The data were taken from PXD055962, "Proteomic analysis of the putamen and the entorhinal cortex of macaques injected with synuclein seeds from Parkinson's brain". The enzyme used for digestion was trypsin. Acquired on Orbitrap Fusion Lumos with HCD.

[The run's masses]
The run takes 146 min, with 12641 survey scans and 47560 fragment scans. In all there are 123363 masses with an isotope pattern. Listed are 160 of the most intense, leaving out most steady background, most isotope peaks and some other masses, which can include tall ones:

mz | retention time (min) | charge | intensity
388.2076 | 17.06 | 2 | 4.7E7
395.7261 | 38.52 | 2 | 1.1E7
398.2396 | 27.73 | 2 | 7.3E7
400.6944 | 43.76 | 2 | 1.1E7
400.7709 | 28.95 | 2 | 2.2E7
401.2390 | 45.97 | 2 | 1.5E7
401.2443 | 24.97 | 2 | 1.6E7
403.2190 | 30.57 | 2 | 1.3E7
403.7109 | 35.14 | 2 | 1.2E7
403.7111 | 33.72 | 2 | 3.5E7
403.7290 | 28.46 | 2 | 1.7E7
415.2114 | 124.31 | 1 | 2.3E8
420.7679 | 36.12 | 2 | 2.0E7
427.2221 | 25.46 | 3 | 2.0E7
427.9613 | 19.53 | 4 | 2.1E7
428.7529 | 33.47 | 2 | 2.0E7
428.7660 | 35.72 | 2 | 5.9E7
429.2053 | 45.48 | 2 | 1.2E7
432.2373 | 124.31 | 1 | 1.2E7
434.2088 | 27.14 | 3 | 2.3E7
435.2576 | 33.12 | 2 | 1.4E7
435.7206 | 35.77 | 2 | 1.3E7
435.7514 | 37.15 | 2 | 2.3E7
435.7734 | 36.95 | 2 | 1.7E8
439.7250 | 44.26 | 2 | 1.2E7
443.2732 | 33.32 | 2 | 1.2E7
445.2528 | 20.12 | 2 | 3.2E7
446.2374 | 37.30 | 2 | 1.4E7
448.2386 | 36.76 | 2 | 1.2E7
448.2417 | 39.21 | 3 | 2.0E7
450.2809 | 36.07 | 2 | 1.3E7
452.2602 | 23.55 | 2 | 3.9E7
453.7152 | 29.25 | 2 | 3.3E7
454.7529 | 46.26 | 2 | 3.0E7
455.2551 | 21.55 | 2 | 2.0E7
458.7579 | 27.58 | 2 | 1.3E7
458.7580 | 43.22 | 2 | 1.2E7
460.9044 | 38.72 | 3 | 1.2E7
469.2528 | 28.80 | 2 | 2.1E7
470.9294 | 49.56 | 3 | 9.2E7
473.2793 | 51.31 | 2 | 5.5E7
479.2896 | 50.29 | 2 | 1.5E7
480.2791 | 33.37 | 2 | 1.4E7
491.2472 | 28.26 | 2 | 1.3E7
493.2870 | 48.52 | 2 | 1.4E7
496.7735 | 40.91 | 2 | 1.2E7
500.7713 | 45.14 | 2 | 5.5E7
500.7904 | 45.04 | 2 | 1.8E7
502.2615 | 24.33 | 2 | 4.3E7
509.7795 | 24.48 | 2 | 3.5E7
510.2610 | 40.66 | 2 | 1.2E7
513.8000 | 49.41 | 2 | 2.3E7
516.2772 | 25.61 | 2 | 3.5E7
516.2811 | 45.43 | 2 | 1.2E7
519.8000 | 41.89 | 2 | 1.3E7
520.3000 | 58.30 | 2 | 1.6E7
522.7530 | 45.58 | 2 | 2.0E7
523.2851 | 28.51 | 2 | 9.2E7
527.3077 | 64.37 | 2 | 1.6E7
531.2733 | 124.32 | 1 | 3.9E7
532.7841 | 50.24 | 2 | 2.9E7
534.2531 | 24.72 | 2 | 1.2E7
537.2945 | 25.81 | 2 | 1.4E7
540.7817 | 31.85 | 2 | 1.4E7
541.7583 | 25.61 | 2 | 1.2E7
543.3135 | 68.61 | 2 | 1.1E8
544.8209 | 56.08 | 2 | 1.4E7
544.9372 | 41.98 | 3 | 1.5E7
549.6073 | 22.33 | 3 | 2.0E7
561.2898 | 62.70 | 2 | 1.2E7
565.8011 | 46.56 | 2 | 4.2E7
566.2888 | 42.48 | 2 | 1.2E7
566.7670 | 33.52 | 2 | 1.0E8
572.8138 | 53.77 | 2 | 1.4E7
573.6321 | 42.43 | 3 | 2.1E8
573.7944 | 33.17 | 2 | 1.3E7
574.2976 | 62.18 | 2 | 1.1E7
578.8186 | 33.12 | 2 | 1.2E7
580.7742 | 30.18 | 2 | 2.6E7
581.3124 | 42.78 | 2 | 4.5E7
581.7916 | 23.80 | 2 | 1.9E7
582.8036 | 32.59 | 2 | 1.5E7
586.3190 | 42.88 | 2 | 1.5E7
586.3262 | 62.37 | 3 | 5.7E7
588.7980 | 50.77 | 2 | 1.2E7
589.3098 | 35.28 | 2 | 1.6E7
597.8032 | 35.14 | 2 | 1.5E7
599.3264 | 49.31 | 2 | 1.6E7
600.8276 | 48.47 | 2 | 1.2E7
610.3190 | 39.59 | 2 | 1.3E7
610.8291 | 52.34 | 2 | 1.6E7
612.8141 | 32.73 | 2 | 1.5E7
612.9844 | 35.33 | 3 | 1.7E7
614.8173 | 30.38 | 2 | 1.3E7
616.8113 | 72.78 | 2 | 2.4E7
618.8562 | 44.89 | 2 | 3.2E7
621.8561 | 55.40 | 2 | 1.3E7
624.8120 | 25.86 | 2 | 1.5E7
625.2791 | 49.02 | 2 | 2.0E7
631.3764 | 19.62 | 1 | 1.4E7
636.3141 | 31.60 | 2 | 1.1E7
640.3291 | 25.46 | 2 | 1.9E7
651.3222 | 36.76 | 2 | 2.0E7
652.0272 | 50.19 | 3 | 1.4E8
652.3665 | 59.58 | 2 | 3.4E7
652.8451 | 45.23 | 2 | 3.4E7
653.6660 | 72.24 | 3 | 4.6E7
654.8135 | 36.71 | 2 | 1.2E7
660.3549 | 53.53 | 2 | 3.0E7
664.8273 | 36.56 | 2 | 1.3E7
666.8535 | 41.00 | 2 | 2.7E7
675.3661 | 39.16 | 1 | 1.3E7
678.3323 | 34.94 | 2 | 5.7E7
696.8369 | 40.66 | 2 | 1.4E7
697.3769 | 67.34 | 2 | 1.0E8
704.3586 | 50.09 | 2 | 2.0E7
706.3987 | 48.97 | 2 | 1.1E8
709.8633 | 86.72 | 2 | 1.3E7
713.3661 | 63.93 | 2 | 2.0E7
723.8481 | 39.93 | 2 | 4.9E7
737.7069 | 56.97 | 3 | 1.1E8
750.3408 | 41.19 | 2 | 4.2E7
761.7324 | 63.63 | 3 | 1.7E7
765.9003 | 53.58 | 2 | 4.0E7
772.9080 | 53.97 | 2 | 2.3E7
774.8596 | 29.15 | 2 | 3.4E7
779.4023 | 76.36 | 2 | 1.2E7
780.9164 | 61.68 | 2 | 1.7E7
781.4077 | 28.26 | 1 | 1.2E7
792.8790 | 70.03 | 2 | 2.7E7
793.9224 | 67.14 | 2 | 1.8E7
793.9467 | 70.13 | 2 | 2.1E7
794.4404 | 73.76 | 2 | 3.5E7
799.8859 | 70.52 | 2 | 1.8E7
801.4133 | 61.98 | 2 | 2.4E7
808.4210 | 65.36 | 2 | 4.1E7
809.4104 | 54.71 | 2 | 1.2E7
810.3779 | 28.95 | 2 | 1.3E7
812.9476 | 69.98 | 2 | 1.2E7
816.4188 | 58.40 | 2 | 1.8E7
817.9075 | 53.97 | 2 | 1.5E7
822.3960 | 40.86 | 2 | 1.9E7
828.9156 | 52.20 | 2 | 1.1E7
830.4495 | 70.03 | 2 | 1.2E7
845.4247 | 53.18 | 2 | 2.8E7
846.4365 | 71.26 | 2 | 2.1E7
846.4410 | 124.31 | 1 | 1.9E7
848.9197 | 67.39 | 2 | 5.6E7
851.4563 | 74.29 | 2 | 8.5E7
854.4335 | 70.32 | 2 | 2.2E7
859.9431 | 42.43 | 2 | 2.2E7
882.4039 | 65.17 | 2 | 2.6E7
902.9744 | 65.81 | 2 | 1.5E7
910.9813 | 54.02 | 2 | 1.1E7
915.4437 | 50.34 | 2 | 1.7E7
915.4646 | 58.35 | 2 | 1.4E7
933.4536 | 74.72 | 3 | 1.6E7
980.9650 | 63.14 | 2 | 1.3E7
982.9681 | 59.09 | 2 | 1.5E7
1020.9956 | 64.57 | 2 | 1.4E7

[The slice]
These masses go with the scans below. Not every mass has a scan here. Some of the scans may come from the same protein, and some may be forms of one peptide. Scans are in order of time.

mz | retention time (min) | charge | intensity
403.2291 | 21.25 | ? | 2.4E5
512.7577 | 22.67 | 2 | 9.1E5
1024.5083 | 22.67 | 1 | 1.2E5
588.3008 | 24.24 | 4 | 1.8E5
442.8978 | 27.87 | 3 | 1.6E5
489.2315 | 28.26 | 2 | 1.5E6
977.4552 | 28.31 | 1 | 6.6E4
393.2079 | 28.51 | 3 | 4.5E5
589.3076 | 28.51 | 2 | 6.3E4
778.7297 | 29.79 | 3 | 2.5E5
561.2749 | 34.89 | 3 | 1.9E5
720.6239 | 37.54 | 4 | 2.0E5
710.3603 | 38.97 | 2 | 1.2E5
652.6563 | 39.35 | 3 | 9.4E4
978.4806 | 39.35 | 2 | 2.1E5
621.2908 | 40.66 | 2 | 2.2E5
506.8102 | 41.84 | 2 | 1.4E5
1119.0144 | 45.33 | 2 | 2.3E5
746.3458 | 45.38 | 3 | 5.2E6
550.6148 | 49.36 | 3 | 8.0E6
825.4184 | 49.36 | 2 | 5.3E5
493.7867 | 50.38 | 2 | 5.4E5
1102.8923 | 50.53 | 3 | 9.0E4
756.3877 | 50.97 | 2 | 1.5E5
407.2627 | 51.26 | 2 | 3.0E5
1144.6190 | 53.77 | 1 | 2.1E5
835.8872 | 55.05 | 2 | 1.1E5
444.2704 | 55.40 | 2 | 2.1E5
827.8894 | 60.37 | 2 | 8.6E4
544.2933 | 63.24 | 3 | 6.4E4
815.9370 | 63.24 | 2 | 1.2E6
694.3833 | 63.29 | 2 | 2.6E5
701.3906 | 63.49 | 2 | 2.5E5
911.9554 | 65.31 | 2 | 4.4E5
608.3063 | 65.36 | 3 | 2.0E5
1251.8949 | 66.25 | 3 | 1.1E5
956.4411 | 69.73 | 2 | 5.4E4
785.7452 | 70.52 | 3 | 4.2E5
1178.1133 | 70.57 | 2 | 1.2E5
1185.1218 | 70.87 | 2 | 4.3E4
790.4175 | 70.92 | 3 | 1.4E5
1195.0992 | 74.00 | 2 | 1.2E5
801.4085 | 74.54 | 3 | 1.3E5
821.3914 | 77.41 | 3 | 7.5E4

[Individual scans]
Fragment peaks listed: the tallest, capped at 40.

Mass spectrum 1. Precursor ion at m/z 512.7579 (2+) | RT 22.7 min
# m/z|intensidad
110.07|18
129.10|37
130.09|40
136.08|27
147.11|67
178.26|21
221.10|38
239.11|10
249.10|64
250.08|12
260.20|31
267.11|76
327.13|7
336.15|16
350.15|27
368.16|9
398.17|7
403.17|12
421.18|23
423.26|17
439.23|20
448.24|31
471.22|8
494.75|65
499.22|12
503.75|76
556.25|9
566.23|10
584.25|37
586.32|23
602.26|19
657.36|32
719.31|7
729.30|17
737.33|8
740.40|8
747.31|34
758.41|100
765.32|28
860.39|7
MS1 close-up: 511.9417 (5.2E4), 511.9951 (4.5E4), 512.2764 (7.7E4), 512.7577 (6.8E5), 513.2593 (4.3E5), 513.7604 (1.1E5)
Peak labels:
m/z 147.11: y1
m/z 260.20: y2
m/z 423.26: y3
m/z 586.32: y4
m/z 657.36: y5
m/z 758.41: y6
m/z 448.24: y7++
m/z 267.11: b2
m/z 368.16: b3
m/z 602.26: b5
m/z 765.32: b6
m/z 129.10: y1-H2O
m/z 130.09: y1-NH3
m/z 740.40: y6-H2O
m/z 439.23: y7-H2O++
m/z 249.10: b2-H2O
m/z 350.15: b3-H2O
m/z 421.18: b4-H2O
m/z 584.25: b5-H2O
m/z 747.31: b6-H2O
m/z 860.39: b7-H2O
m/z 239.11: a2
m/z 737.33: a6
m/z 503.75: parent-H2O++
m/z 327.13: YY internal
m/z 336.15: TAY internal
m/z 398.17: AYY internal
m/z 499.22: TAYY internal
m/z 110.07: H immonium
m/z 136.08: Y immonium
Call: EHTAYYIK (very high, 99%)

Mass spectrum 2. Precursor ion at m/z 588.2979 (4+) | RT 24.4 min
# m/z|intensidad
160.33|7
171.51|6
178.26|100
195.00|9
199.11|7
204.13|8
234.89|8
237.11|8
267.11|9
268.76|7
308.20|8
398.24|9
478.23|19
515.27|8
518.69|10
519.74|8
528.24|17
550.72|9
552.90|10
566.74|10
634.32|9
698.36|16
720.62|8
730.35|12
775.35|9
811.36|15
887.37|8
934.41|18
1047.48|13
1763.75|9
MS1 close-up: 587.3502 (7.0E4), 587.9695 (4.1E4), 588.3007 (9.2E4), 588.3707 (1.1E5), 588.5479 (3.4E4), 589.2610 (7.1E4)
Peak labels:
m/z 204.13: y2
m/z 398.24: y4
m/z 730.35: y7
m/z 478.23: y9++
m/z 199.11: b2
m/z 634.32: b13++
m/z 698.36: b14++
Call: TPPQRPPPQGGPGQPQGM[Oxidation]QPPGK (high, 90%)

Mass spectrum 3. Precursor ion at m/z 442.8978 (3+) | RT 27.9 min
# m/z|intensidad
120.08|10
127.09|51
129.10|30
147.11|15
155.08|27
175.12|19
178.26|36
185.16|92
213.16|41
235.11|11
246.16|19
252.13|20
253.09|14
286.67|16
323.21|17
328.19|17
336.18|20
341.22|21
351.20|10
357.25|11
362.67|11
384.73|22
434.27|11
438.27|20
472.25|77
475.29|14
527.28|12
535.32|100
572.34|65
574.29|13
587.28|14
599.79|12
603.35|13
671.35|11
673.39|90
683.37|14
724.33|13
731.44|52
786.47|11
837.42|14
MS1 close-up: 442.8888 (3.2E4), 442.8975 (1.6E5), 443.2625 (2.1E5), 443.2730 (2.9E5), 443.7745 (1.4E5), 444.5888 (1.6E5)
Peak labels:
m/z 175.12: y1
m/z 246.16: y2
m/z 472.25: y4
m/z 587.28: y5
m/z 724.33: y6
m/z 362.67: y6++
m/z 837.42: y7
m/z 599.79: y10++
m/z 603.35: b5
m/z 120.08: F immonium
Call: KDFVLHDPEAR (very high, 99%)

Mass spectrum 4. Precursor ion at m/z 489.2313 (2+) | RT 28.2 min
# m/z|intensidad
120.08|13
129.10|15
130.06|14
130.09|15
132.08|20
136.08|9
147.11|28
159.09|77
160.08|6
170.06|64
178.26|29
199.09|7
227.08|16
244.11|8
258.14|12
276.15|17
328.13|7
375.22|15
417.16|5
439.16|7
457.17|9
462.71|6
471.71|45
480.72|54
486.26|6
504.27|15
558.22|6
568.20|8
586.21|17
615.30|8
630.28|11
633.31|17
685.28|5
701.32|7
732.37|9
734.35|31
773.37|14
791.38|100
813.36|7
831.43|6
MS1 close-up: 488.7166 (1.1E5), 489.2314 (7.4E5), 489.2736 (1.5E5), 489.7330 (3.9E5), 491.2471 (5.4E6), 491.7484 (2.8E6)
Peak labels:
m/z 147.11: y1
m/z 276.15: y2
m/z 375.22: y3
m/z 504.27: y4
m/z 633.31: y5
m/z 734.35: y6
m/z 791.38: y7
m/z 244.11: b2
m/z 129.10: y1-H2O
m/z 130.09: y1-NH3
m/z 258.14: y2-H2O
m/z 486.26: y4-H2O
m/z 615.30: y5-H2O
m/z 773.37: y7-H2O
m/z 480.72: parent-NH3++
m/z 417.16: GTEE internal
m/z 159.09: W immonium
Call: WGTEEVEK (very high, 99%)

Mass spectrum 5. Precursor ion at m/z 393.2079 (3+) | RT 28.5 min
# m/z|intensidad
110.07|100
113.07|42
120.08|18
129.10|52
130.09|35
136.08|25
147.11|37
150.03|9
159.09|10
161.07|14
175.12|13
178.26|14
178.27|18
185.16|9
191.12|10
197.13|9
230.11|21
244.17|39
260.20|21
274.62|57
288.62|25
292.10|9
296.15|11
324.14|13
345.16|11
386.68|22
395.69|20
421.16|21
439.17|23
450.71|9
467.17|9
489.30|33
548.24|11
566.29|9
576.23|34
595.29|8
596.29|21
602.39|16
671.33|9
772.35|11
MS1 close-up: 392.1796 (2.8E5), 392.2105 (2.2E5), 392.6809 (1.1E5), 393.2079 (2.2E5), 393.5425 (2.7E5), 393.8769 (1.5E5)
Peak labels:
m/z 147.11: y1
m/z 260.20: y2
m/z 489.30: y4
m/z 602.39: y5
m/z 324.14: b2
m/z 439.17: b3
m/z 576.23: b4
m/z 288.62: b4++
m/z 345.16: b5++
m/z 395.69: b6++
m/z 129.10: y1-H2O
m/z 130.09: y1-NH3
m/z 421.16: b3-H2O
m/z 772.35: b6-H2O
m/z 386.68: b6-H2O++
m/z 450.71: b7-H2O++
m/z 296.15: a2
m/z 548.24: a4
m/z 230.11: TQ internal
m/z 110.07: H immonium
m/z 159.09: W immonium
Call: HWDHLTQIK (very high, 99%)

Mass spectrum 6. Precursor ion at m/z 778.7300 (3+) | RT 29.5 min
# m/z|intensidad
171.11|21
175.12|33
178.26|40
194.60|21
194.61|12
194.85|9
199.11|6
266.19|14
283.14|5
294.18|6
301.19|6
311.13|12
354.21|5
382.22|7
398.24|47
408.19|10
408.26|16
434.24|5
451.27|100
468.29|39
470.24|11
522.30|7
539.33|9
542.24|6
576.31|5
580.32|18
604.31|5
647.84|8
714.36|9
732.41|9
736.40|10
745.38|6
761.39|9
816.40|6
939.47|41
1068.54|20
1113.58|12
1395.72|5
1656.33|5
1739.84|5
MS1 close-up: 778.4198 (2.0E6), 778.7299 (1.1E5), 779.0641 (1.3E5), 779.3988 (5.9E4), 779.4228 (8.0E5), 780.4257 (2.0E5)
Relative to scan 2, the neutral mass is about 15.99 Da lighter. Recurring here: scan 2's b2 and y4. Moved by the same mass, divided by the ion's charge: scan 2's y7 to 714.36, y9++ to 470.24.
Peak labels:
m/z 301.19: y3
m/z 398.24: y4
m/z 714.36: y7
m/z 939.47: y9
m/z 470.24: y9++
m/z 1068.54: y21++
m/z 199.11: b2
m/z 580.32: b5
m/z 1113.58: b11
m/z 1395.72: b14
m/z 171.11: a2
m/z 283.14: PQG internal
m/z 382.22: PQR internal
m/z 542.24: PQGMQ internal
Call: TPPQRPPPQGGPGQPQGMQPPGK (high, 90%)

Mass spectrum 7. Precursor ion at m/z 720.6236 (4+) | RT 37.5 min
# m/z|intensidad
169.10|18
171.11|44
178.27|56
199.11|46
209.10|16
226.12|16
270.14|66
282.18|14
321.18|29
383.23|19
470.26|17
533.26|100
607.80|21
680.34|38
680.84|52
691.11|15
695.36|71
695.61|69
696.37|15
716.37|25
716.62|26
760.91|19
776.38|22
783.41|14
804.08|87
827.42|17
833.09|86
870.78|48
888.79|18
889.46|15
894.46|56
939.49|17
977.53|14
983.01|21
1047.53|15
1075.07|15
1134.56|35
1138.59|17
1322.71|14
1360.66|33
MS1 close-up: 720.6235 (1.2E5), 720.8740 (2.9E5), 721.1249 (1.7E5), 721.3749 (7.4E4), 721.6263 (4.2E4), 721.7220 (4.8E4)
Peak labels:
m/z 321.18: y3
m/z 533.26: y5
m/z 776.38: y7
m/z 889.46: y8
m/z 1047.53: y10
m/z 1134.56: y11
m/z 680.34: y13++
m/z 804.08: y22+++
m/z 833.09: y23+++
m/z 870.78: y24+++
m/z 894.46: y25+++
m/z 695.36: y26++++
m/z 199.11: b2
m/z 270.14: b3
m/z 383.23: b4
m/z 470.26: b5
m/z 760.91: b14++
m/z 171.11: a2
m/z 716.37: parent-NH3++++
m/z 169.10: PA internal
m/z 226.12: PQ internal
m/z 282.18: PAL internal
m/z 680.84: y13++ iso1
m/z 695.61: y26++++ iso1
m/z 716.62: parent-NH3++++ iso1
Call: TPALSPQRPLTTQQ[Deamidated]PQSGTLKDPDSSK (very low, 35%); or TPALSPQRPLTTQQPQ[Deamidated]SGTLKDPDSSK (very low, 20%); or TPALSPQRPLTTQ[Deamidated]QPQSGTLKDPDSSK (very low, 20%); or TPALSPQ[Deamidated]RPLTTQQPQSGTLKDPDSSK (very low, 20%)

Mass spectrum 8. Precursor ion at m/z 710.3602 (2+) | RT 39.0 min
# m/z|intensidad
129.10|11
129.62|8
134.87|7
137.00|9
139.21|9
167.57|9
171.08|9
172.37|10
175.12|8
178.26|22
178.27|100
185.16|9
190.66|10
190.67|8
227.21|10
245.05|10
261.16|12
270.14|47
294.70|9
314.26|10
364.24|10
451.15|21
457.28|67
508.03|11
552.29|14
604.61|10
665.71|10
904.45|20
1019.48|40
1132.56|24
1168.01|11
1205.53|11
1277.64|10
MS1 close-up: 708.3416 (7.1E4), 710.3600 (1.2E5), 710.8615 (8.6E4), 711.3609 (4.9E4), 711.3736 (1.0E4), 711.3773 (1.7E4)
Peak labels:
m/z 261.16: y2
m/z 457.28: y4
m/z 904.45: y8
m/z 1019.48: y9
m/z 1132.56: y10
m/z 129.10: y1-H2O
m/z 171.08: b2-H2O
m/z 270.14: b3-H2O
Call: STVIDSSC[Propionamide]VPVNK (very low, 35%)

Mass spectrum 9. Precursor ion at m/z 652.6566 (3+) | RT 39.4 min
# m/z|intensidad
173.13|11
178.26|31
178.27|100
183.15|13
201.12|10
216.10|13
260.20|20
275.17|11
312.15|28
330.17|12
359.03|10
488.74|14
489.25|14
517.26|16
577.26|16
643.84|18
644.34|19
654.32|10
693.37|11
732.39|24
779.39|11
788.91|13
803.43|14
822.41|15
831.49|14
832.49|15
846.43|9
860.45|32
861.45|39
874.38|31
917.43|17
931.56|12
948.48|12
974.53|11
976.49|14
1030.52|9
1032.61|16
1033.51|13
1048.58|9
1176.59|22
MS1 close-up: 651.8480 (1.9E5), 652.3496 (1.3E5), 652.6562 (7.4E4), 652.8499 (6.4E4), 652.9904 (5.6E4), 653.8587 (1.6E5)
Peak labels:
m/z 654.32: y6
m/z 822.41: y8
m/z 976.49: y10
m/z 488.74: y10++
m/z 1033.51: y11
m/z 517.26: y11++
m/z 216.10: b2
m/z 489.25: y10++ iso1
Call: SQPSPQGGLAGPGPAGYSTAR (high, 90%)

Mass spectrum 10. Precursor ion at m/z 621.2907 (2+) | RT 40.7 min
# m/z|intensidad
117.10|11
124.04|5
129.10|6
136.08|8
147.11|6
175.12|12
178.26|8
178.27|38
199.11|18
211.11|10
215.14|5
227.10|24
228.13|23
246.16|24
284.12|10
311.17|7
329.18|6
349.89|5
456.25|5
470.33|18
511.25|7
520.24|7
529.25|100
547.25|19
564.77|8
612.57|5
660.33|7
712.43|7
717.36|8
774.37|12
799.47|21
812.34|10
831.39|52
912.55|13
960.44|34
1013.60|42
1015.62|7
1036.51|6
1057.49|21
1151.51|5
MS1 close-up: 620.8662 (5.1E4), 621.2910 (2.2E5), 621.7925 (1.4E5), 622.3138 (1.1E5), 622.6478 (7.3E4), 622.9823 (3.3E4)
Peak labels:
m/z 175.12: y1
m/z 246.16: y2
m/z 547.25: y5
m/z 660.33: y6
m/z 717.36: y7
m/z 774.37: y8
m/z 831.39: y9
m/z 960.44: y10
m/z 1057.49: y11
m/z 529.25: y11++
m/z 564.77: y12++
m/z 520.24: y11-H2O++
m/z 199.11: PE-CO internal
m/z 227.10: PE internal
m/z 228.13: GGL internal
m/z 284.12: PEG internal
m/z 511.25: PEGGGL internal
Call: [Acetyl]-AAPEGGGLGEDAR (very high, 99%)

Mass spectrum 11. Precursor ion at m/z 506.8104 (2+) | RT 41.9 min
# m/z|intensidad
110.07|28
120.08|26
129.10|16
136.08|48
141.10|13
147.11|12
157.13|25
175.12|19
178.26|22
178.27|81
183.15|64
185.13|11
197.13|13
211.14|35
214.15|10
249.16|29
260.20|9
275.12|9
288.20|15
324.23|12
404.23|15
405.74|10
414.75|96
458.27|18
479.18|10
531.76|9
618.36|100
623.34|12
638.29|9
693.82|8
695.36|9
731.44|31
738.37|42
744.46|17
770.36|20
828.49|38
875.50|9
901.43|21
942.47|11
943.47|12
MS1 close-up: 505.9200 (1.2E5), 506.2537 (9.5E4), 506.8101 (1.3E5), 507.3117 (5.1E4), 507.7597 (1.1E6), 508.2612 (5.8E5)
Peak labels:
m/z 175.12: y1
m/z 404.23: y4
m/z 618.36: y6
m/z 731.44: y7
m/z 828.49: y8
m/z 414.75: y8++
m/z 185.13: b2
m/z 405.74: y8-H2O++
m/z 157.13: a2
m/z 324.23: PIL internal
Call: LAPILTSAAR (very high, 99%)

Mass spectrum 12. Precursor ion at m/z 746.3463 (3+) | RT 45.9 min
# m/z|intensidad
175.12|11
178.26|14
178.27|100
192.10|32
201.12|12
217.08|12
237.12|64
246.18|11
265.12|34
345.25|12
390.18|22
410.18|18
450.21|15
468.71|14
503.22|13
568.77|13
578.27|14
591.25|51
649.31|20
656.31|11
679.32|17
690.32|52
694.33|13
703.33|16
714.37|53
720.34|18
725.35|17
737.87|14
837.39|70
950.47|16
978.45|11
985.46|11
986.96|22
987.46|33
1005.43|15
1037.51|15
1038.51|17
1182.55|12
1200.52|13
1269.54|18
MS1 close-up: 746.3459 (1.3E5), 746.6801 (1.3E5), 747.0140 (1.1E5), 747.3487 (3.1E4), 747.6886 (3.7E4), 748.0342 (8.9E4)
Peak labels:
m/z 390.18: y3
m/z 591.25: y5
m/z 690.32: y6
m/z 837.39: y7
m/z 950.47: y8
m/z 1037.51: y9
m/z 986.96: y20++
m/z 265.12: b2
m/z 1200.52: b13
m/z 978.45: y20-NH3++
m/z 1269.54: b14-H2O
m/z 237.12: a2
m/z 201.12: SL internal
m/z 217.08: SE internal
m/z 410.18: SNHA internal
m/z 450.21: PSGHA internal
m/z 987.46: y20++ iso1
m/z 1038.51: y9 iso1
Call: YTPSGHAGAAASESLFVSNHAY (high, 90%)

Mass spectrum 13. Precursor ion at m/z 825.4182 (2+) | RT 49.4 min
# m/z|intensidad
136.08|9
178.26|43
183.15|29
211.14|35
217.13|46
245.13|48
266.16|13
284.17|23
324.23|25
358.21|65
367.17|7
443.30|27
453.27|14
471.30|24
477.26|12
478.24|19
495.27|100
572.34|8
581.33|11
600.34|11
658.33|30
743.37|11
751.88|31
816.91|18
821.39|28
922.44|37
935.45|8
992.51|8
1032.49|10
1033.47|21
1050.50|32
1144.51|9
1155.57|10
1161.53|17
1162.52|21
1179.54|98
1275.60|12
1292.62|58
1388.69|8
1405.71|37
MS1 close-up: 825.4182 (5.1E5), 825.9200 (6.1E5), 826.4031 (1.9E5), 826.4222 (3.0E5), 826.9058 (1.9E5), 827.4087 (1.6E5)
Peak labels:
m/z 284.17: y2
m/z 495.27: y4
m/z 658.33: y5
m/z 821.39: y6
m/z 922.44: y7
m/z 1050.50: y8
m/z 1179.54: y9
m/z 1292.62: y10
m/z 1405.71: y11
m/z 751.88: y12++
m/z 245.13: b2
m/z 358.21: b3
m/z 471.30: b4
m/z 600.34: b5
m/z 992.51: b8
m/z 1155.57: b9
m/z 266.16: y2-H2O
m/z 477.26: y4-H2O
m/z 478.24: y4-NH3
m/z 1032.49: y8-H2O
m/z 1033.47: y8-NH3
m/z 1161.53: y9-H2O
m/z 1162.52: y9-NH3
m/z 1275.60: y10-NH3
m/z 1388.69: y11-NH3
m/z 217.13: a2
m/z 443.30: a4
m/z 572.34: a5
m/z 816.91: parent-NH3++
m/z 183.15: PL-CO internal
m/z 211.14: PL internal
m/z 324.23: PLI internal
m/z 453.27: PLIE internal
m/z 581.33: PLIEQ internal
m/z 136.08: Y immonium
Call: FPLIEQTYYPNHK (very high, 99%)

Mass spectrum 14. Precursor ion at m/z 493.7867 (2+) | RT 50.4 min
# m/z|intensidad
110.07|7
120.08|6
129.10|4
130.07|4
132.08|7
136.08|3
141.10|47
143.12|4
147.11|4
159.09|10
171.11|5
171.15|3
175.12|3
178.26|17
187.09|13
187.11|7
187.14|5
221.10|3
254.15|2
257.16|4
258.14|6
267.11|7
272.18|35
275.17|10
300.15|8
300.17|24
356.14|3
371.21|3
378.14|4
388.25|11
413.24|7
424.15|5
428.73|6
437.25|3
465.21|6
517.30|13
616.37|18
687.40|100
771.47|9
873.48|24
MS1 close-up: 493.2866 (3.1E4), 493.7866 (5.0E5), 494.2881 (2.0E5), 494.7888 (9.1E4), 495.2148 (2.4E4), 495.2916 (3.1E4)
Peak labels:
m/z 147.11: y1
m/z 275.17: y2
m/z 388.25: y3
m/z 517.30: y4
m/z 616.37: y5
m/z 687.40: y6
m/z 873.48: y7
m/z 437.25: y7++
m/z 300.17: b2
m/z 371.21: b3
m/z 129.10: y1-H2O
m/z 257.16: y2-H2O
m/z 258.14: y2-NH3
m/z 428.73: y7-NH3++
m/z 272.18: a2
m/z 143.12: AV-CO internal
m/z 171.11: AV internal
m/z 300.15: AVE internal
m/z 413.24: AVEL internal
m/z 159.09: W immonium
Call: LWAVELQK (very high, 99%)

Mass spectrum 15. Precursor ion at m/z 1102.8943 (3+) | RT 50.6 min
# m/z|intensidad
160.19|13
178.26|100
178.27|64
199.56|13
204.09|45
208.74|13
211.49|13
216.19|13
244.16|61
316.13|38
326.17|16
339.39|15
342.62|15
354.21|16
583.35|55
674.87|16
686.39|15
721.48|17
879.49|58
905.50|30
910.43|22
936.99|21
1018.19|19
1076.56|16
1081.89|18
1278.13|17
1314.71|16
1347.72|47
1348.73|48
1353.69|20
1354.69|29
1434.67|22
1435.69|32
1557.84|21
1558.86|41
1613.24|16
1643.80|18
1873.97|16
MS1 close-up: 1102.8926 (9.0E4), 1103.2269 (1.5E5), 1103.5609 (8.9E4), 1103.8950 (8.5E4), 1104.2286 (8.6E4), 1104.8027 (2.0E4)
Peak labels:
m/z 244.16: y2
m/z 583.35: y5
m/z 879.49: y8
m/z 1347.72: y12
m/z 1557.84: y14
m/z 936.99: y17++
m/z 910.43: b10
m/z 1434.67: b15
m/z 316.13: PAM[Oxidation] internal
m/z 326.17: PID internal
m/z 354.21: PQK internal
m/z 1348.73: y12 iso1
m/z 1435.69: b15 iso1
Call: TPGPPSAQSSPIDAQPAM[Oxidation]PLPQKDPAQPLEPK (low, 60%)

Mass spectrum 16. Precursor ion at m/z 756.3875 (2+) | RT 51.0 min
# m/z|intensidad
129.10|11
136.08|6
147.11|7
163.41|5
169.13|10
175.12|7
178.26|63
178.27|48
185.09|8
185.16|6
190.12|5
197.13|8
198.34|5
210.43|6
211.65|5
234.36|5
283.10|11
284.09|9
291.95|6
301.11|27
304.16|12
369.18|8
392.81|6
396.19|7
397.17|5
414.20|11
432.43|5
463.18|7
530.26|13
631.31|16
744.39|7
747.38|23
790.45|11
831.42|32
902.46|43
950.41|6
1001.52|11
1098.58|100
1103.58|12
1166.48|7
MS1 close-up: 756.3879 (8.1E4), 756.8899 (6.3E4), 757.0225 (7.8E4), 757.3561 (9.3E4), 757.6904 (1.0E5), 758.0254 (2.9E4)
Peak labels:
m/z 175.12: y1
m/z 304.16: y2
m/z 530.26: y4
m/z 631.31: y5
m/z 744.39: y6
m/z 831.42: y7
m/z 902.46: y8
m/z 1001.52: y9
m/z 1098.58: y10
m/z 301.11: b3
m/z 414.20: b4
m/z 283.10: b3-H2O
m/z 284.09: b3-NH3
m/z 396.19: b4-H2O
m/z 397.17: b4-NH3
m/z 747.38: parent-H2O++
m/z 169.13: PV-CO internal
m/z 197.13: PV internal
Call: QGDLPVASLTPEER (very high, 99%)
Further peaks fit a co-eluting peptide: EKPSYDTETDPSEGLM[Oxidation]NVLK/3 at m/z 757.02, with y1 147.11, y7 790.45, b8 950.41, y10 1103.58, b10 1166.48

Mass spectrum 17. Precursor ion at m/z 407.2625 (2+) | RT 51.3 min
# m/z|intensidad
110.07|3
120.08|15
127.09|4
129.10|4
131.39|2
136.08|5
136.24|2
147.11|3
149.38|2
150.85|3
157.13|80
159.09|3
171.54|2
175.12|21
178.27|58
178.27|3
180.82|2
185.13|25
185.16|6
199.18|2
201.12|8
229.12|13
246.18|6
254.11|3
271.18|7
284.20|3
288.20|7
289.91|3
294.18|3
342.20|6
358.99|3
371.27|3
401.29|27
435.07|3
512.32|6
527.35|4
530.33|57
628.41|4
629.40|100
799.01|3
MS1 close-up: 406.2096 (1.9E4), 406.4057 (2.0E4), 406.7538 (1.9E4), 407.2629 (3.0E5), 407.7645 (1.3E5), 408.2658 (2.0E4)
Peak labels:
m/z 175.12: y1
m/z 288.20: y2
m/z 401.29: y3
m/z 530.33: y4
m/z 629.40: y5
m/z 185.13: b2
m/z 284.20: b3
m/z 271.18: y2-NH3
m/z 512.32: y4-H2O
m/z 157.13: a2
m/z 201.12: VE-CO internal
m/z 229.12: VE internal
m/z 342.20: LVE internal
Call: ALVELLR (high, 85%)

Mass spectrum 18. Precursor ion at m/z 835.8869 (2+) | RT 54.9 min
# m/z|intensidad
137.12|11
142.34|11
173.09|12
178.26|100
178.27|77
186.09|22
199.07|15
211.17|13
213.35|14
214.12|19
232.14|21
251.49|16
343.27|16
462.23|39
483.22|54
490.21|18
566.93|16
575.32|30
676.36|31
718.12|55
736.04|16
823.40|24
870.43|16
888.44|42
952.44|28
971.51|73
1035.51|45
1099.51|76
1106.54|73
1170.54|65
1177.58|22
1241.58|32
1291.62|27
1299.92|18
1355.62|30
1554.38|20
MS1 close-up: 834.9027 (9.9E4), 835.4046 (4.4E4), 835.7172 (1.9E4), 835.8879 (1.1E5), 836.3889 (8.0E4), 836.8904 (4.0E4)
Peak labels:
m/z 232.14: y2
m/z 462.23: y4
m/z 575.32: y5
m/z 676.36: y6
m/z 823.40: y7
m/z 952.44: y8
m/z 1099.51: y9
m/z 1170.54: y10
m/z 1241.58: y11
m/z 1355.62: y12
m/z 888.44: y8-CH4SO
m/z 1035.51: y9-CH4SO
m/z 1106.54: y10-CH4SO
m/z 1177.58: y11-CH4SO
m/z 1291.62: y12-CH4SO
m/z 199.07: b2-H2O
m/z 483.22: b5-H2O
Call: ESVNAAFEM[Oxidation]TLTEGR (very high, 99%)

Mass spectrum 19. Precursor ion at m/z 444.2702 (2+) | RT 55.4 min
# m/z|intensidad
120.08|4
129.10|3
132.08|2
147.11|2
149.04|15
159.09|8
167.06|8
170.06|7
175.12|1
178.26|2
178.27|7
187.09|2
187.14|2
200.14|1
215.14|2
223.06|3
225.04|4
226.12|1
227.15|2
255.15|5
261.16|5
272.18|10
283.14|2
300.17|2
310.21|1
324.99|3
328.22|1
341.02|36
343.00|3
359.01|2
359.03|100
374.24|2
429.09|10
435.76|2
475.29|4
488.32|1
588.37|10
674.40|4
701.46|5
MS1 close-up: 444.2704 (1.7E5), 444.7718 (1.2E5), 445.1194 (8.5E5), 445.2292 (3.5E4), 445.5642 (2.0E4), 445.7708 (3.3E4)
Peak labels:
m/z 147.11: y1
m/z 261.16: y2
m/z 374.24: y3
m/z 475.29: y4
m/z 588.37: y5
m/z 701.46: y6
m/z 300.17: b2
m/z 129.10: y1-H2O
m/z 272.18: a2
m/z 435.76: parent-NH3++
m/z 159.09: W immonium
Call: WLITLNK (very high, 99%)

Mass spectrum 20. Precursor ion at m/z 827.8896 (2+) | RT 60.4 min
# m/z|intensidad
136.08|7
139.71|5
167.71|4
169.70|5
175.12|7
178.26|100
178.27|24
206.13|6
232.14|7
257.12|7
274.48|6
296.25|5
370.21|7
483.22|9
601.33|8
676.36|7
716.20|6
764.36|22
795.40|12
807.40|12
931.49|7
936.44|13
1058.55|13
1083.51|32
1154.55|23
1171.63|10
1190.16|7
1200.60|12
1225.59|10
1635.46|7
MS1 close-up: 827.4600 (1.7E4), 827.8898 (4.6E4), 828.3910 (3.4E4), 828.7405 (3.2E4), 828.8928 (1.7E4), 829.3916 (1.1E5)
Compared with scan 18, the neutral mass is about 15.99 Da lighter. The peaks in common include that scan's y2 and y6. Moved by the same mass: that scan's y7 to 807.40, y8 to 936.44, y9 to 1083.51, y10 to 1154.55, y11 to 1225.59.
Peak labels:
m/z 175.12: y1
m/z 232.14: y2
m/z 676.36: y6
m/z 807.40: y7
m/z 936.44: y8
m/z 1083.51: y9
m/z 1154.55: y10
m/z 1225.59: y11
m/z 483.22: b5-H2O
m/z 257.12: NAA internal
Call: ESVNAAFEMTLTEGR (very high, 99%)

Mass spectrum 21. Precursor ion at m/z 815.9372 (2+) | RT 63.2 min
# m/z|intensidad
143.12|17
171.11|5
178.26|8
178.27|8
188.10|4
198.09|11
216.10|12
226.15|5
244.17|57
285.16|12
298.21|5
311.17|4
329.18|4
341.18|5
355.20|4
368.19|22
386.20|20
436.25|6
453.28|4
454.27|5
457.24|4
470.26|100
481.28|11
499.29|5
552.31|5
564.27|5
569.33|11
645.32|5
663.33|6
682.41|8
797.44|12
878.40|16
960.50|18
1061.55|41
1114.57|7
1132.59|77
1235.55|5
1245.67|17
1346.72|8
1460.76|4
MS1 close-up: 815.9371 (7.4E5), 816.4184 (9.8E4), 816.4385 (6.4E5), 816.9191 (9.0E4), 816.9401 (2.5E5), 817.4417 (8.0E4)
Peak labels:
m/z 244.17: y2
m/z 470.26: y4
m/z 569.33: y5
m/z 682.41: y6
m/z 797.44: y7
m/z 960.50: y8
m/z 1061.55: y9
m/z 1132.59: y10
m/z 1245.67: y11
m/z 1346.72: y12
m/z 1460.76: y13
m/z 171.11: b2
m/z 285.16: b3
m/z 386.20: b4
m/z 499.29: b5
m/z 226.15: y2-H2O
m/z 355.20: y3-H2O
m/z 1114.57: y10-H2O
m/z 368.19: b4-H2O
m/z 481.28: b5-H2O
m/z 552.31: b6-H2O
m/z 143.12: a2
m/z 188.10: NT-CO internal
m/z 198.09: NT-H2O internal
m/z 216.10: NT internal
m/z 311.17: INT-H2O internal
m/z 329.18: INT internal
Call: GINTLATYDLVPEPK (very high, 99%)

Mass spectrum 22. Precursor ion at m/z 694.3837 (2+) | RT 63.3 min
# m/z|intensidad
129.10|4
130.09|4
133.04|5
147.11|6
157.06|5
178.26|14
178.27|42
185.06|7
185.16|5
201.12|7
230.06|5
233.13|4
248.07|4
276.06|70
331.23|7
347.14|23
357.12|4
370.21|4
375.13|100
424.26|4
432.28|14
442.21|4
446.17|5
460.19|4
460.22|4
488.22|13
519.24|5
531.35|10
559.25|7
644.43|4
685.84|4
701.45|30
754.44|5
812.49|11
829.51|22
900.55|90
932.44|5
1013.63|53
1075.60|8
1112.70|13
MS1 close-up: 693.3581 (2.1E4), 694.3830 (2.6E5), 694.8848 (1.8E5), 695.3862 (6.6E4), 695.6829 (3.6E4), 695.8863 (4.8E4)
Peak labels:
m/z 147.11: y1
m/z 331.23: y3
m/z 432.28: y4
m/z 531.35: y5
m/z 644.43: y6
m/z 701.45: y7
m/z 829.51: y8
m/z 900.55: y9
m/z 1013.63: y10
m/z 1112.70: y11
m/z 276.06: b2
m/z 375.13: b3
m/z 488.22: b4
m/z 559.25: b5
m/z 129.10: y1-H2O
m/z 130.09: y1-NH3
m/z 812.49: y8-NH3
m/z 357.12: b3-H2O
m/z 133.04: a1
m/z 248.07: a2
m/z 347.14: a3
m/z 460.22: a4
m/z 201.12: VT internal
m/z 370.21: IAQG internal
Call: C[Carbamidomethyl]DVIAQGIVTALK (very high, 99%)

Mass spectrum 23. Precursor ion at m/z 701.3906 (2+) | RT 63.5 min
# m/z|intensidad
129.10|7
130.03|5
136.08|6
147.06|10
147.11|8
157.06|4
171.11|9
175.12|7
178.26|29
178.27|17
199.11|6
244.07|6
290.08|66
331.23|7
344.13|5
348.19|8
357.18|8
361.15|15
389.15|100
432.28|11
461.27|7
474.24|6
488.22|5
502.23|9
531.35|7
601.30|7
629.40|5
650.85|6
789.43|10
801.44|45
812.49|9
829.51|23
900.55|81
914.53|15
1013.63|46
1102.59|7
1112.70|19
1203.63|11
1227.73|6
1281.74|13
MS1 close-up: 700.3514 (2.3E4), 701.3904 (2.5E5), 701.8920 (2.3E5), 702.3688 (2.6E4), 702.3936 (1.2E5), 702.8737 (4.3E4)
Compared with scan 22, this peptide measures about 14.01 Da heavier. Recurring here: scan 22's y1, y3, y4, y5, y8, y9, y10 and y11. Moved by the same mass: scan 22's b2 to 290.08, b3 to 389.15, b4 to 502.23.
Peak labels:
m/z 147.11: y1
m/z 331.23: y3
m/z 432.28: y4
m/z 531.35: y5
m/z 829.51: y8
m/z 900.55: y9
m/z 1013.63: y10
m/z 1112.70: y11
m/z 1227.73: y12
m/z 290.08: b2
m/z 389.15: b3
m/z 502.23: b4
m/z 129.10: y1-H2O
m/z 812.49: y8-NH3
m/z 147.06: a1
m/z 361.15: a3
m/z 474.24: a4
m/z 171.11: GI internal
Call: C[Propionamide]DVIAQGIVTALK (high, 90%)

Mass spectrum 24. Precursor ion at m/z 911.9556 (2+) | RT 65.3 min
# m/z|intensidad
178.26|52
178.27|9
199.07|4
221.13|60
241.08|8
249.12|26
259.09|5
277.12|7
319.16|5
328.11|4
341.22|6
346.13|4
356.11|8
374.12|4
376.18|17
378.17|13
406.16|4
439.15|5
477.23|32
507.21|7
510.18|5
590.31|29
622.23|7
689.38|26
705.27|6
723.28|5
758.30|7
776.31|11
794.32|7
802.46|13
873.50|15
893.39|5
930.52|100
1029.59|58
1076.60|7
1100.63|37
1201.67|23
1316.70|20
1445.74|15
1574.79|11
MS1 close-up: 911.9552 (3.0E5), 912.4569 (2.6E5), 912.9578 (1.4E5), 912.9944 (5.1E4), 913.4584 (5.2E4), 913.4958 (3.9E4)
Peak labels:
m/z 319.16: y3
m/z 376.18: y4
m/z 477.23: y5
m/z 590.31: y6
m/z 689.38: y7
m/z 802.46: y8
m/z 873.50: y9
m/z 930.52: y10
m/z 1029.59: y11
m/z 1100.63: y12
m/z 1201.67: y13
m/z 1316.70: y14
m/z 1445.74: y15
m/z 1574.79: y16
m/z 249.12: b2
m/z 378.17: b3
m/z 507.21: b4
m/z 622.23: b5
m/z 723.28: b6
m/z 794.32: b7
m/z 893.39: b8
m/z 705.27: b6-H2O
m/z 776.31: b7-H2O
m/z 221.13: a2
m/z 241.08: EE-H2O internal
m/z 259.09: EE internal
m/z 277.12: FE internal
m/z 328.11: EDT-H2O internal
m/z 341.22: VGAI internal
m/z 346.13: EDT internal
m/z 356.11: EED-H2O internal
m/z 374.12: EED internal
m/z 406.16: FEE internal
Call: TFEEDTAVGAIVLTGGDK (very high, 99%)

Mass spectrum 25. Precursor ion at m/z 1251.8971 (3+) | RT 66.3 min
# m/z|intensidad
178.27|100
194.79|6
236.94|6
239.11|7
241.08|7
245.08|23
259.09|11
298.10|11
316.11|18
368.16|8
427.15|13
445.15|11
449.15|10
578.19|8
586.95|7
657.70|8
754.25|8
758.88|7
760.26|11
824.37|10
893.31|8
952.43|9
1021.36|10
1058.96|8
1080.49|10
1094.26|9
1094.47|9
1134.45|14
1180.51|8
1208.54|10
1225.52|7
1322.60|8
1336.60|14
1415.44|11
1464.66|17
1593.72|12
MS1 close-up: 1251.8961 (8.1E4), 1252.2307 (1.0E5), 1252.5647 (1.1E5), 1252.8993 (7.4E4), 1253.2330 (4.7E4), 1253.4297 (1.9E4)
Peak labels:
m/z 449.15: y4
m/z 578.19: y5
m/z 893.31: y8
m/z 1021.36: y9
m/z 1134.45: y10
m/z 824.37: b7
m/z 952.43: b8
m/z 1080.49: b9
m/z 1208.54: b10
m/z 1336.60: b11
m/z 1464.66: b12
m/z 245.08: y2-H2O
m/z 298.10: GEE-H2O internal
m/z 316.11: GEE internal
m/z 445.15: GEEE internal
Call: AAC[Carbamidomethyl]E[Methyl]QLHQQQQQQQEETAAATLLLQGEEEGEED (very low, 35%)

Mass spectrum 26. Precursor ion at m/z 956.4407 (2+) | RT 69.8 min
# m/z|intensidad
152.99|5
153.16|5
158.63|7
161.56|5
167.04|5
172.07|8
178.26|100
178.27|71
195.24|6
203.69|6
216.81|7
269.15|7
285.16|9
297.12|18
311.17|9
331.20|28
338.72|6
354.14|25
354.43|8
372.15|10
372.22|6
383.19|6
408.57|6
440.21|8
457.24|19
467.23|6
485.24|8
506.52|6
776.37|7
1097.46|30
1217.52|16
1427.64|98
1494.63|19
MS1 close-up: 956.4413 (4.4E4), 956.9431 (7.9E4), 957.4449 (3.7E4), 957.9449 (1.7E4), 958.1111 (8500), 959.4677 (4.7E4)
Peak labels:
m/z 331.20: y3
m/z 1217.52: y10
m/z 1427.64: y12
m/z 372.15: b4
m/z 485.24: b5
m/z 297.12: b3-H2O
m/z 354.14: b4-H2O
m/z 467.23: b5-H2O
m/z 457.24: a5
m/z 285.16: NGL internal
Call: EANGLPLMESNYFDPSK (high, 90%)

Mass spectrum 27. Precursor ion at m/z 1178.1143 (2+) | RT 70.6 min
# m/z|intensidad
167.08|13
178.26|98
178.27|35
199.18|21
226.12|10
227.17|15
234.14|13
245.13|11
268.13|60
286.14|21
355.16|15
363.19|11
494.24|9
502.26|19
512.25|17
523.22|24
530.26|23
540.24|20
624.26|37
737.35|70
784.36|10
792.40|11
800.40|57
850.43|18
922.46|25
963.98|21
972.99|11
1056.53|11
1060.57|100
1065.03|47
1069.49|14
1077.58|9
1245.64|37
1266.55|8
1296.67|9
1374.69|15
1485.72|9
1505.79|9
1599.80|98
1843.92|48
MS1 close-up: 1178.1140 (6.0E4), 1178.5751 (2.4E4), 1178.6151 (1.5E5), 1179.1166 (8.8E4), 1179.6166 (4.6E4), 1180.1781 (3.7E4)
Peak labels:
m/z 234.14: y2
m/z 363.19: y3
m/z 523.22: y4
m/z 624.26: y5
m/z 737.35: y6
m/z 850.43: y7
m/z 1060.57: y9
m/z 1245.64: y11
m/z 1374.69: y12
m/z 1599.80: y14
m/z 800.40: y14++
m/z 1843.92: y16
m/z 922.46: y16++
m/z 972.99: y17++
m/z 1065.03: y19++
m/z 227.17: b2
m/z 1505.79: b14
m/z 1485.72: y13-NH3
m/z 963.98: y17-H2O++
m/z 199.18: a2
m/z 226.12: PQ internal
m/z 245.13: PF internal
m/z 268.13: PST-H2O internal
m/z 286.14: PST internal
m/z 355.16: PQE internal
m/z 530.26: PSTPF internal
m/z 540.24: PQEGQ internal
Call: IIPSTPFPQEGQPLILTC[Carbamidomethyl]ESK (very high, 99%)

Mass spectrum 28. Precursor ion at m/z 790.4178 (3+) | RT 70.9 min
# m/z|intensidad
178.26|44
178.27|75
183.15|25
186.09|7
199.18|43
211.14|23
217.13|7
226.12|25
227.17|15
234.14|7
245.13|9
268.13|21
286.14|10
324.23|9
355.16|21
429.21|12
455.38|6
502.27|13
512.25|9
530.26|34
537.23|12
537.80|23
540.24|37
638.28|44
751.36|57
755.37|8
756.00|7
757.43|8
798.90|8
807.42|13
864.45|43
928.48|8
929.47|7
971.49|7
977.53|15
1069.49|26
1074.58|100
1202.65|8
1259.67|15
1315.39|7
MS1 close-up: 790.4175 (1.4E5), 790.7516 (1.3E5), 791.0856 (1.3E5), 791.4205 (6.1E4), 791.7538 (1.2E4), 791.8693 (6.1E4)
Relative to scan 27, this peptide measures about 14.02 Da heavier. The peaks in common include scan 27's b2 and y2. Shifted by that mass: scan 27's y4 to 537.23, y5 to 638.28, y6 to 751.36, y7 to 864.45, y9 to 1074.58.
Peak labels:
m/z 234.14: y2
m/z 537.23: y4
m/z 638.28: y5
m/z 751.36: y6
m/z 864.45: y7
m/z 977.53: y8
m/z 1074.58: y9
m/z 537.80: y9++
m/z 1202.65: y10
m/z 1259.67: y11
m/z 807.42: y14++
m/z 929.47: y16++
m/z 227.17: b2
m/z 324.23: b3
m/z 798.90: y14-NH3++
m/z 971.49: y17-NH3++
m/z 199.18: a2
m/z 183.15: IP-CO internal
m/z 186.09: GQ internal
m/z 211.14: IP internal
m/z 217.13: PF-CO internal
m/z 226.12: PQ internal
m/z 245.13: PF internal
m/z 268.13: PST-H2O internal
m/z 286.14: PST internal
m/z 355.16: PQE internal
m/z 530.26: PSTPF internal
m/z 540.24: PQEGQ internal
Call: IIPSTPFPQEGQPLILTC[Carbamidomethyl]E[Methyl]SK (high, 90%)

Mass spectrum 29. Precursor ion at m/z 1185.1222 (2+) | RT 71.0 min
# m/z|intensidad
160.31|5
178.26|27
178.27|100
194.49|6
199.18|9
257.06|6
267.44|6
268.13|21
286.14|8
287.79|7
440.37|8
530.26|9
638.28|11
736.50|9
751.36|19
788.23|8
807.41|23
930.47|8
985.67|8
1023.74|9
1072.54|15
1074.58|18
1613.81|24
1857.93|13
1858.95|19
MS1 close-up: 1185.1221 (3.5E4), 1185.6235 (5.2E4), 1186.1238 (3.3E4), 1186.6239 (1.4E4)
Peak labels:
m/z 638.28: y5
m/z 751.36: y6
m/z 1074.58: y9
m/z 1613.81: y14
m/z 807.41: y14++
m/z 1857.93: y16
m/z 199.18: a2
m/z 268.13: PST-H2O internal
m/z 286.14: PST internal
m/z 530.26: PSTPF internal
Call: IIPSTPFPQEGQPLILTC[Carbamidomethyl]E[Methyl]SK (very low, 35%)

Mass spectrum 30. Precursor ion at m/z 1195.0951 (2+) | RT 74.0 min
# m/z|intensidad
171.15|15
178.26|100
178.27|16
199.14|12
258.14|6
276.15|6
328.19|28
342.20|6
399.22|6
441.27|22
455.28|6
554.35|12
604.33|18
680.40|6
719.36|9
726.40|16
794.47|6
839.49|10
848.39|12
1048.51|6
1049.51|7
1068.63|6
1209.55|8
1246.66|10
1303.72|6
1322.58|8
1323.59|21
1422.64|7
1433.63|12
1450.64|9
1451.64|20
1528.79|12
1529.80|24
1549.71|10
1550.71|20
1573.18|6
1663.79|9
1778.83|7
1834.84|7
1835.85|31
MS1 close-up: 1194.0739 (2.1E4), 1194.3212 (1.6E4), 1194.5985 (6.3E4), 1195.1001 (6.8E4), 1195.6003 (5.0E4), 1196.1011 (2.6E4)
Peak labels:
m/z 276.15: y2
m/z 604.33: y5
m/z 719.36: y6
m/z 848.39: y7
m/z 1048.51: y9
m/z 1323.59: y11
m/z 1451.64: y12
m/z 1550.71: y13
m/z 1663.79: y14
m/z 1778.83: y15
m/z 1835.85: y16
m/z 199.14: b2
m/z 328.19: b3
m/z 441.27: b4
m/z 554.35: b5
m/z 726.40: b7
m/z 839.49: b8
m/z 258.14: y2-H2O
m/z 1433.63: y12-H2O
m/z 171.15: a2
m/z 342.20: VEL internal
m/z 399.22: LLGD internal
m/z 455.28: VELL internal
m/z 1049.51: y9 iso1
Call: VVELLGDIVQN[Deamidated]C[Carbamidomethyl]SLEDSQIEK (very low, 35%); or VVELLGDIVQ[Deamidated]NC[Carbamidomethyl]SLEDSQIEK (very low, 35%); or VVELLGDIVQNC[Carbamidomethyl]SLEDSQIEK via the M+1 peak (very low, 10%)

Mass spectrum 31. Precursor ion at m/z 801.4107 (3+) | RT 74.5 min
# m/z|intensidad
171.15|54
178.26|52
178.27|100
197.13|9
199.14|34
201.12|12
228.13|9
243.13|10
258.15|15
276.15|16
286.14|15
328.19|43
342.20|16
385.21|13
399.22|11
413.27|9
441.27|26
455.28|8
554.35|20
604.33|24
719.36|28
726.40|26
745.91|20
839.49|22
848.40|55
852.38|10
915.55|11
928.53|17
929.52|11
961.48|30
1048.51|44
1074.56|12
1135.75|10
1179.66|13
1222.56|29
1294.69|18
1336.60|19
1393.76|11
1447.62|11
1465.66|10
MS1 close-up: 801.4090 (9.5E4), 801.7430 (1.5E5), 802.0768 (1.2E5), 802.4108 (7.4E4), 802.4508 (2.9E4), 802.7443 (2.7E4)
Peak labels: none
Call: no confident match

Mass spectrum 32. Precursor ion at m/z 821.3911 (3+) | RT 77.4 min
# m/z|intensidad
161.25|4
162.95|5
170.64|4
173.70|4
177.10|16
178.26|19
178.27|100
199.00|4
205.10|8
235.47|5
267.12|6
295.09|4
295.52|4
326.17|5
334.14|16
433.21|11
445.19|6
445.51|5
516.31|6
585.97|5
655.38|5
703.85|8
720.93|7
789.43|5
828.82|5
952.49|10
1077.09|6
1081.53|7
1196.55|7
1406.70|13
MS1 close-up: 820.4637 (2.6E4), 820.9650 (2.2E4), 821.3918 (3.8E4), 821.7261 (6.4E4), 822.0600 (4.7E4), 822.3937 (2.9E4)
Peak labels:
m/z 516.31: y4
m/z 789.43: y6
m/z 952.49: y7
m/z 1081.53: y8
m/z 1196.55: y9
m/z 1406.70: y11
m/z 703.85: y11++
m/z 205.10: b2
m/z 334.14: b3
m/z 433.21: b4
m/z 177.10: a2
m/z 326.17: PID internal
Call: GFEVVYMTEPIDEYC[Propionamide]VQQLK (low, 40%)

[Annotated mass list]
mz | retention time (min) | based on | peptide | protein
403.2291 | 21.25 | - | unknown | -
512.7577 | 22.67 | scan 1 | EHTAYYIK | UQCRC1
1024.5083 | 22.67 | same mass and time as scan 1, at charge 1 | EHTAYYIK | UQCRC1
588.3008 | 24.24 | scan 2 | TPPQRPPPQGGPGQPQGM[Oxidation]QPPGK | SYN2
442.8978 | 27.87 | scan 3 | KDFVLHDPEAR | DPP10
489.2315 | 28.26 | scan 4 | WGTEEVEK | Cytochrome b-c1 complex subunit 8 (A0A2I3M0V4)
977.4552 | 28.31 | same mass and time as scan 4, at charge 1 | WGTEEVEK | Cytochrome b-c1 complex subunit 8 (A0A2I3M0V4)
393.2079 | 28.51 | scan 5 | HWDHLTQIK | ECHS1
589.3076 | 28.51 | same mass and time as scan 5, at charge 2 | HWDHLTQIK | ECHS1
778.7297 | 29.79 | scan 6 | TPPQRPPPQGGPGQPQGMQPPGK | SYN2
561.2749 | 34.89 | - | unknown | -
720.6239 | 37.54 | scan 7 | TPALSPQRPLTTQQ[Deamidated]PQSGTLKDPDSSK (site uncertain) | SYN2
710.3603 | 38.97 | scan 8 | STVIDSSC[Propionamide]VPVNK (only a guess) | SLC2A13, if the peptide is right
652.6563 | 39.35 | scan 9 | SQPSPQGGLAGPGPAGYSTAR | SYNJ1
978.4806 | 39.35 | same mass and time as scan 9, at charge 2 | SQPSPQGGLAGPGPAGYSTAR | SYNJ1
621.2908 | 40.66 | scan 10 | [Acetyl]-AAPEGGGLGEDAR | PGM2
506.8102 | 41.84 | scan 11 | LAPILTSAAR | COASY
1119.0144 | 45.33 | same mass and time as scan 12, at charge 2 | YTPSGHAGAAASESLFVSNHAY | Fructose-bisphosphate aldolase (A0A2I3LTA4)
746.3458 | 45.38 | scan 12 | YTPSGHAGAAASESLFVSNHAY | Fructose-bisphosphate aldolase (A0A2I3LTA4)
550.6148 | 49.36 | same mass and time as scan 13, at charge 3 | FPLIEQTYYPNHK | SYN2
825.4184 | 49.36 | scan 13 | FPLIEQTYYPNHK | SYN2
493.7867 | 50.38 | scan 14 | LWAVELQK | SYNJ1
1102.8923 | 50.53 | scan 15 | TPGPPSAQSSPIDAQPAM[Oxidation]PLPQKDPAQPLEPK (uncertain) | SYNJ1, if the peptide is right
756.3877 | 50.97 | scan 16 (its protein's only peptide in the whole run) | QGDLPVASLTPEER | EPM2AIP1 (rests on one peptide)
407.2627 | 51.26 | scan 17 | ALVELLR | ARHGEF2
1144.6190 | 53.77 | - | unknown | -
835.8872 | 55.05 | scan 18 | ESVNAAFEM[Oxidation]TLTEGR | ECHS1
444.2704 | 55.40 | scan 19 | WLITLNK | EIF4E
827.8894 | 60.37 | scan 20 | ESVNAAFEMTLTEGR | ECHS1
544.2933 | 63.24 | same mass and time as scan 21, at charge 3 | GINTLATYDLVPEPK | COX5A
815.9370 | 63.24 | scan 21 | GINTLATYDLVPEPK | COX5A
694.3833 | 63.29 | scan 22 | C[Carbamidomethyl]DVIAQGIVTALK | SUCLA2
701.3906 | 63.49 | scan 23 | C[Propionamide]DVIAQGIVTALK | SUCLA2
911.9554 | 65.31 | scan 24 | TFEEDTAVGAIVLTGGDK | ECHS1
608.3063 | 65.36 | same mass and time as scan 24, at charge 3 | TFEEDTAVGAIVLTGGDK | ECHS1
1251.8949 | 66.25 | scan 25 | AAC[Carbamidomethyl]E[Methyl]QLHQQQQQQQEETAAATLLLQGEEEGEED (only a guess) | PURA, if the peptide is right
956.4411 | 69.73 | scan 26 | EANGLPLMESNYFDPSK | NDUFB11
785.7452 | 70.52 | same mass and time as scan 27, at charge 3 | IIPSTPFPQEGQPLILTC[Carbamidomethyl]ESK | CADM2
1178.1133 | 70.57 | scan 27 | IIPSTPFPQEGQPLILTC[Carbamidomethyl]ESK | CADM2
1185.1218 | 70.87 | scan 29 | IIPSTPFPQEGQPLILTC[Carbamidomethyl]E[Methyl]SK (only a guess) | CADM2, if the peptide is right
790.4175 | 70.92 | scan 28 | IIPSTPFPQEGQPLILTC[Carbamidomethyl]E[Methyl]SK | CADM2
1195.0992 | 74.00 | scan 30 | VVELLGDIVQN[Deamidated]C[Carbamidomethyl]SLEDSQIEK (modification uncertain) | UQCRC1
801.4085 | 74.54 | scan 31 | unknown | -
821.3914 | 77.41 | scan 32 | GFEVVYMTEPIDEYC[Propionamide]VQQLK (only a guess) | HSP90AB1, if the peptide is right

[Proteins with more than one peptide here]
- Scans 1 and 30: 2 peptides of Cytochrome b-c1 complex subunit 1, mitochondrial (UQCRC1, A0A096MPR9, Papio anubis). These scans cover residues 127-134 and 143-163 of its 480 residues.
- Scans 2, 6, 7 and 13: 3 peptides of Synapsin-2 (SYN2, A0A096MUZ6, Papio anubis). These scans cover residues 246-258 and 423-472 of its 584 residues.
- Scans 5, 18, 20 and 24: 3 peptides of Enoyl-CoA hydratase, mitochondrial (ECHS1, A0A096NSZ6, Papio anubis). These scans cover residues 36-53, 80-88 and 203-217 of its 251 residues.
- Scans 9 and 14: 2 peptides of Synaptojanin-1 (SYNJ1, A0A2I3MT38, Papio anubis). These scans cover residues 688-695 and 1253-1273 of its 1389 residues. Scan 15 may belong here too.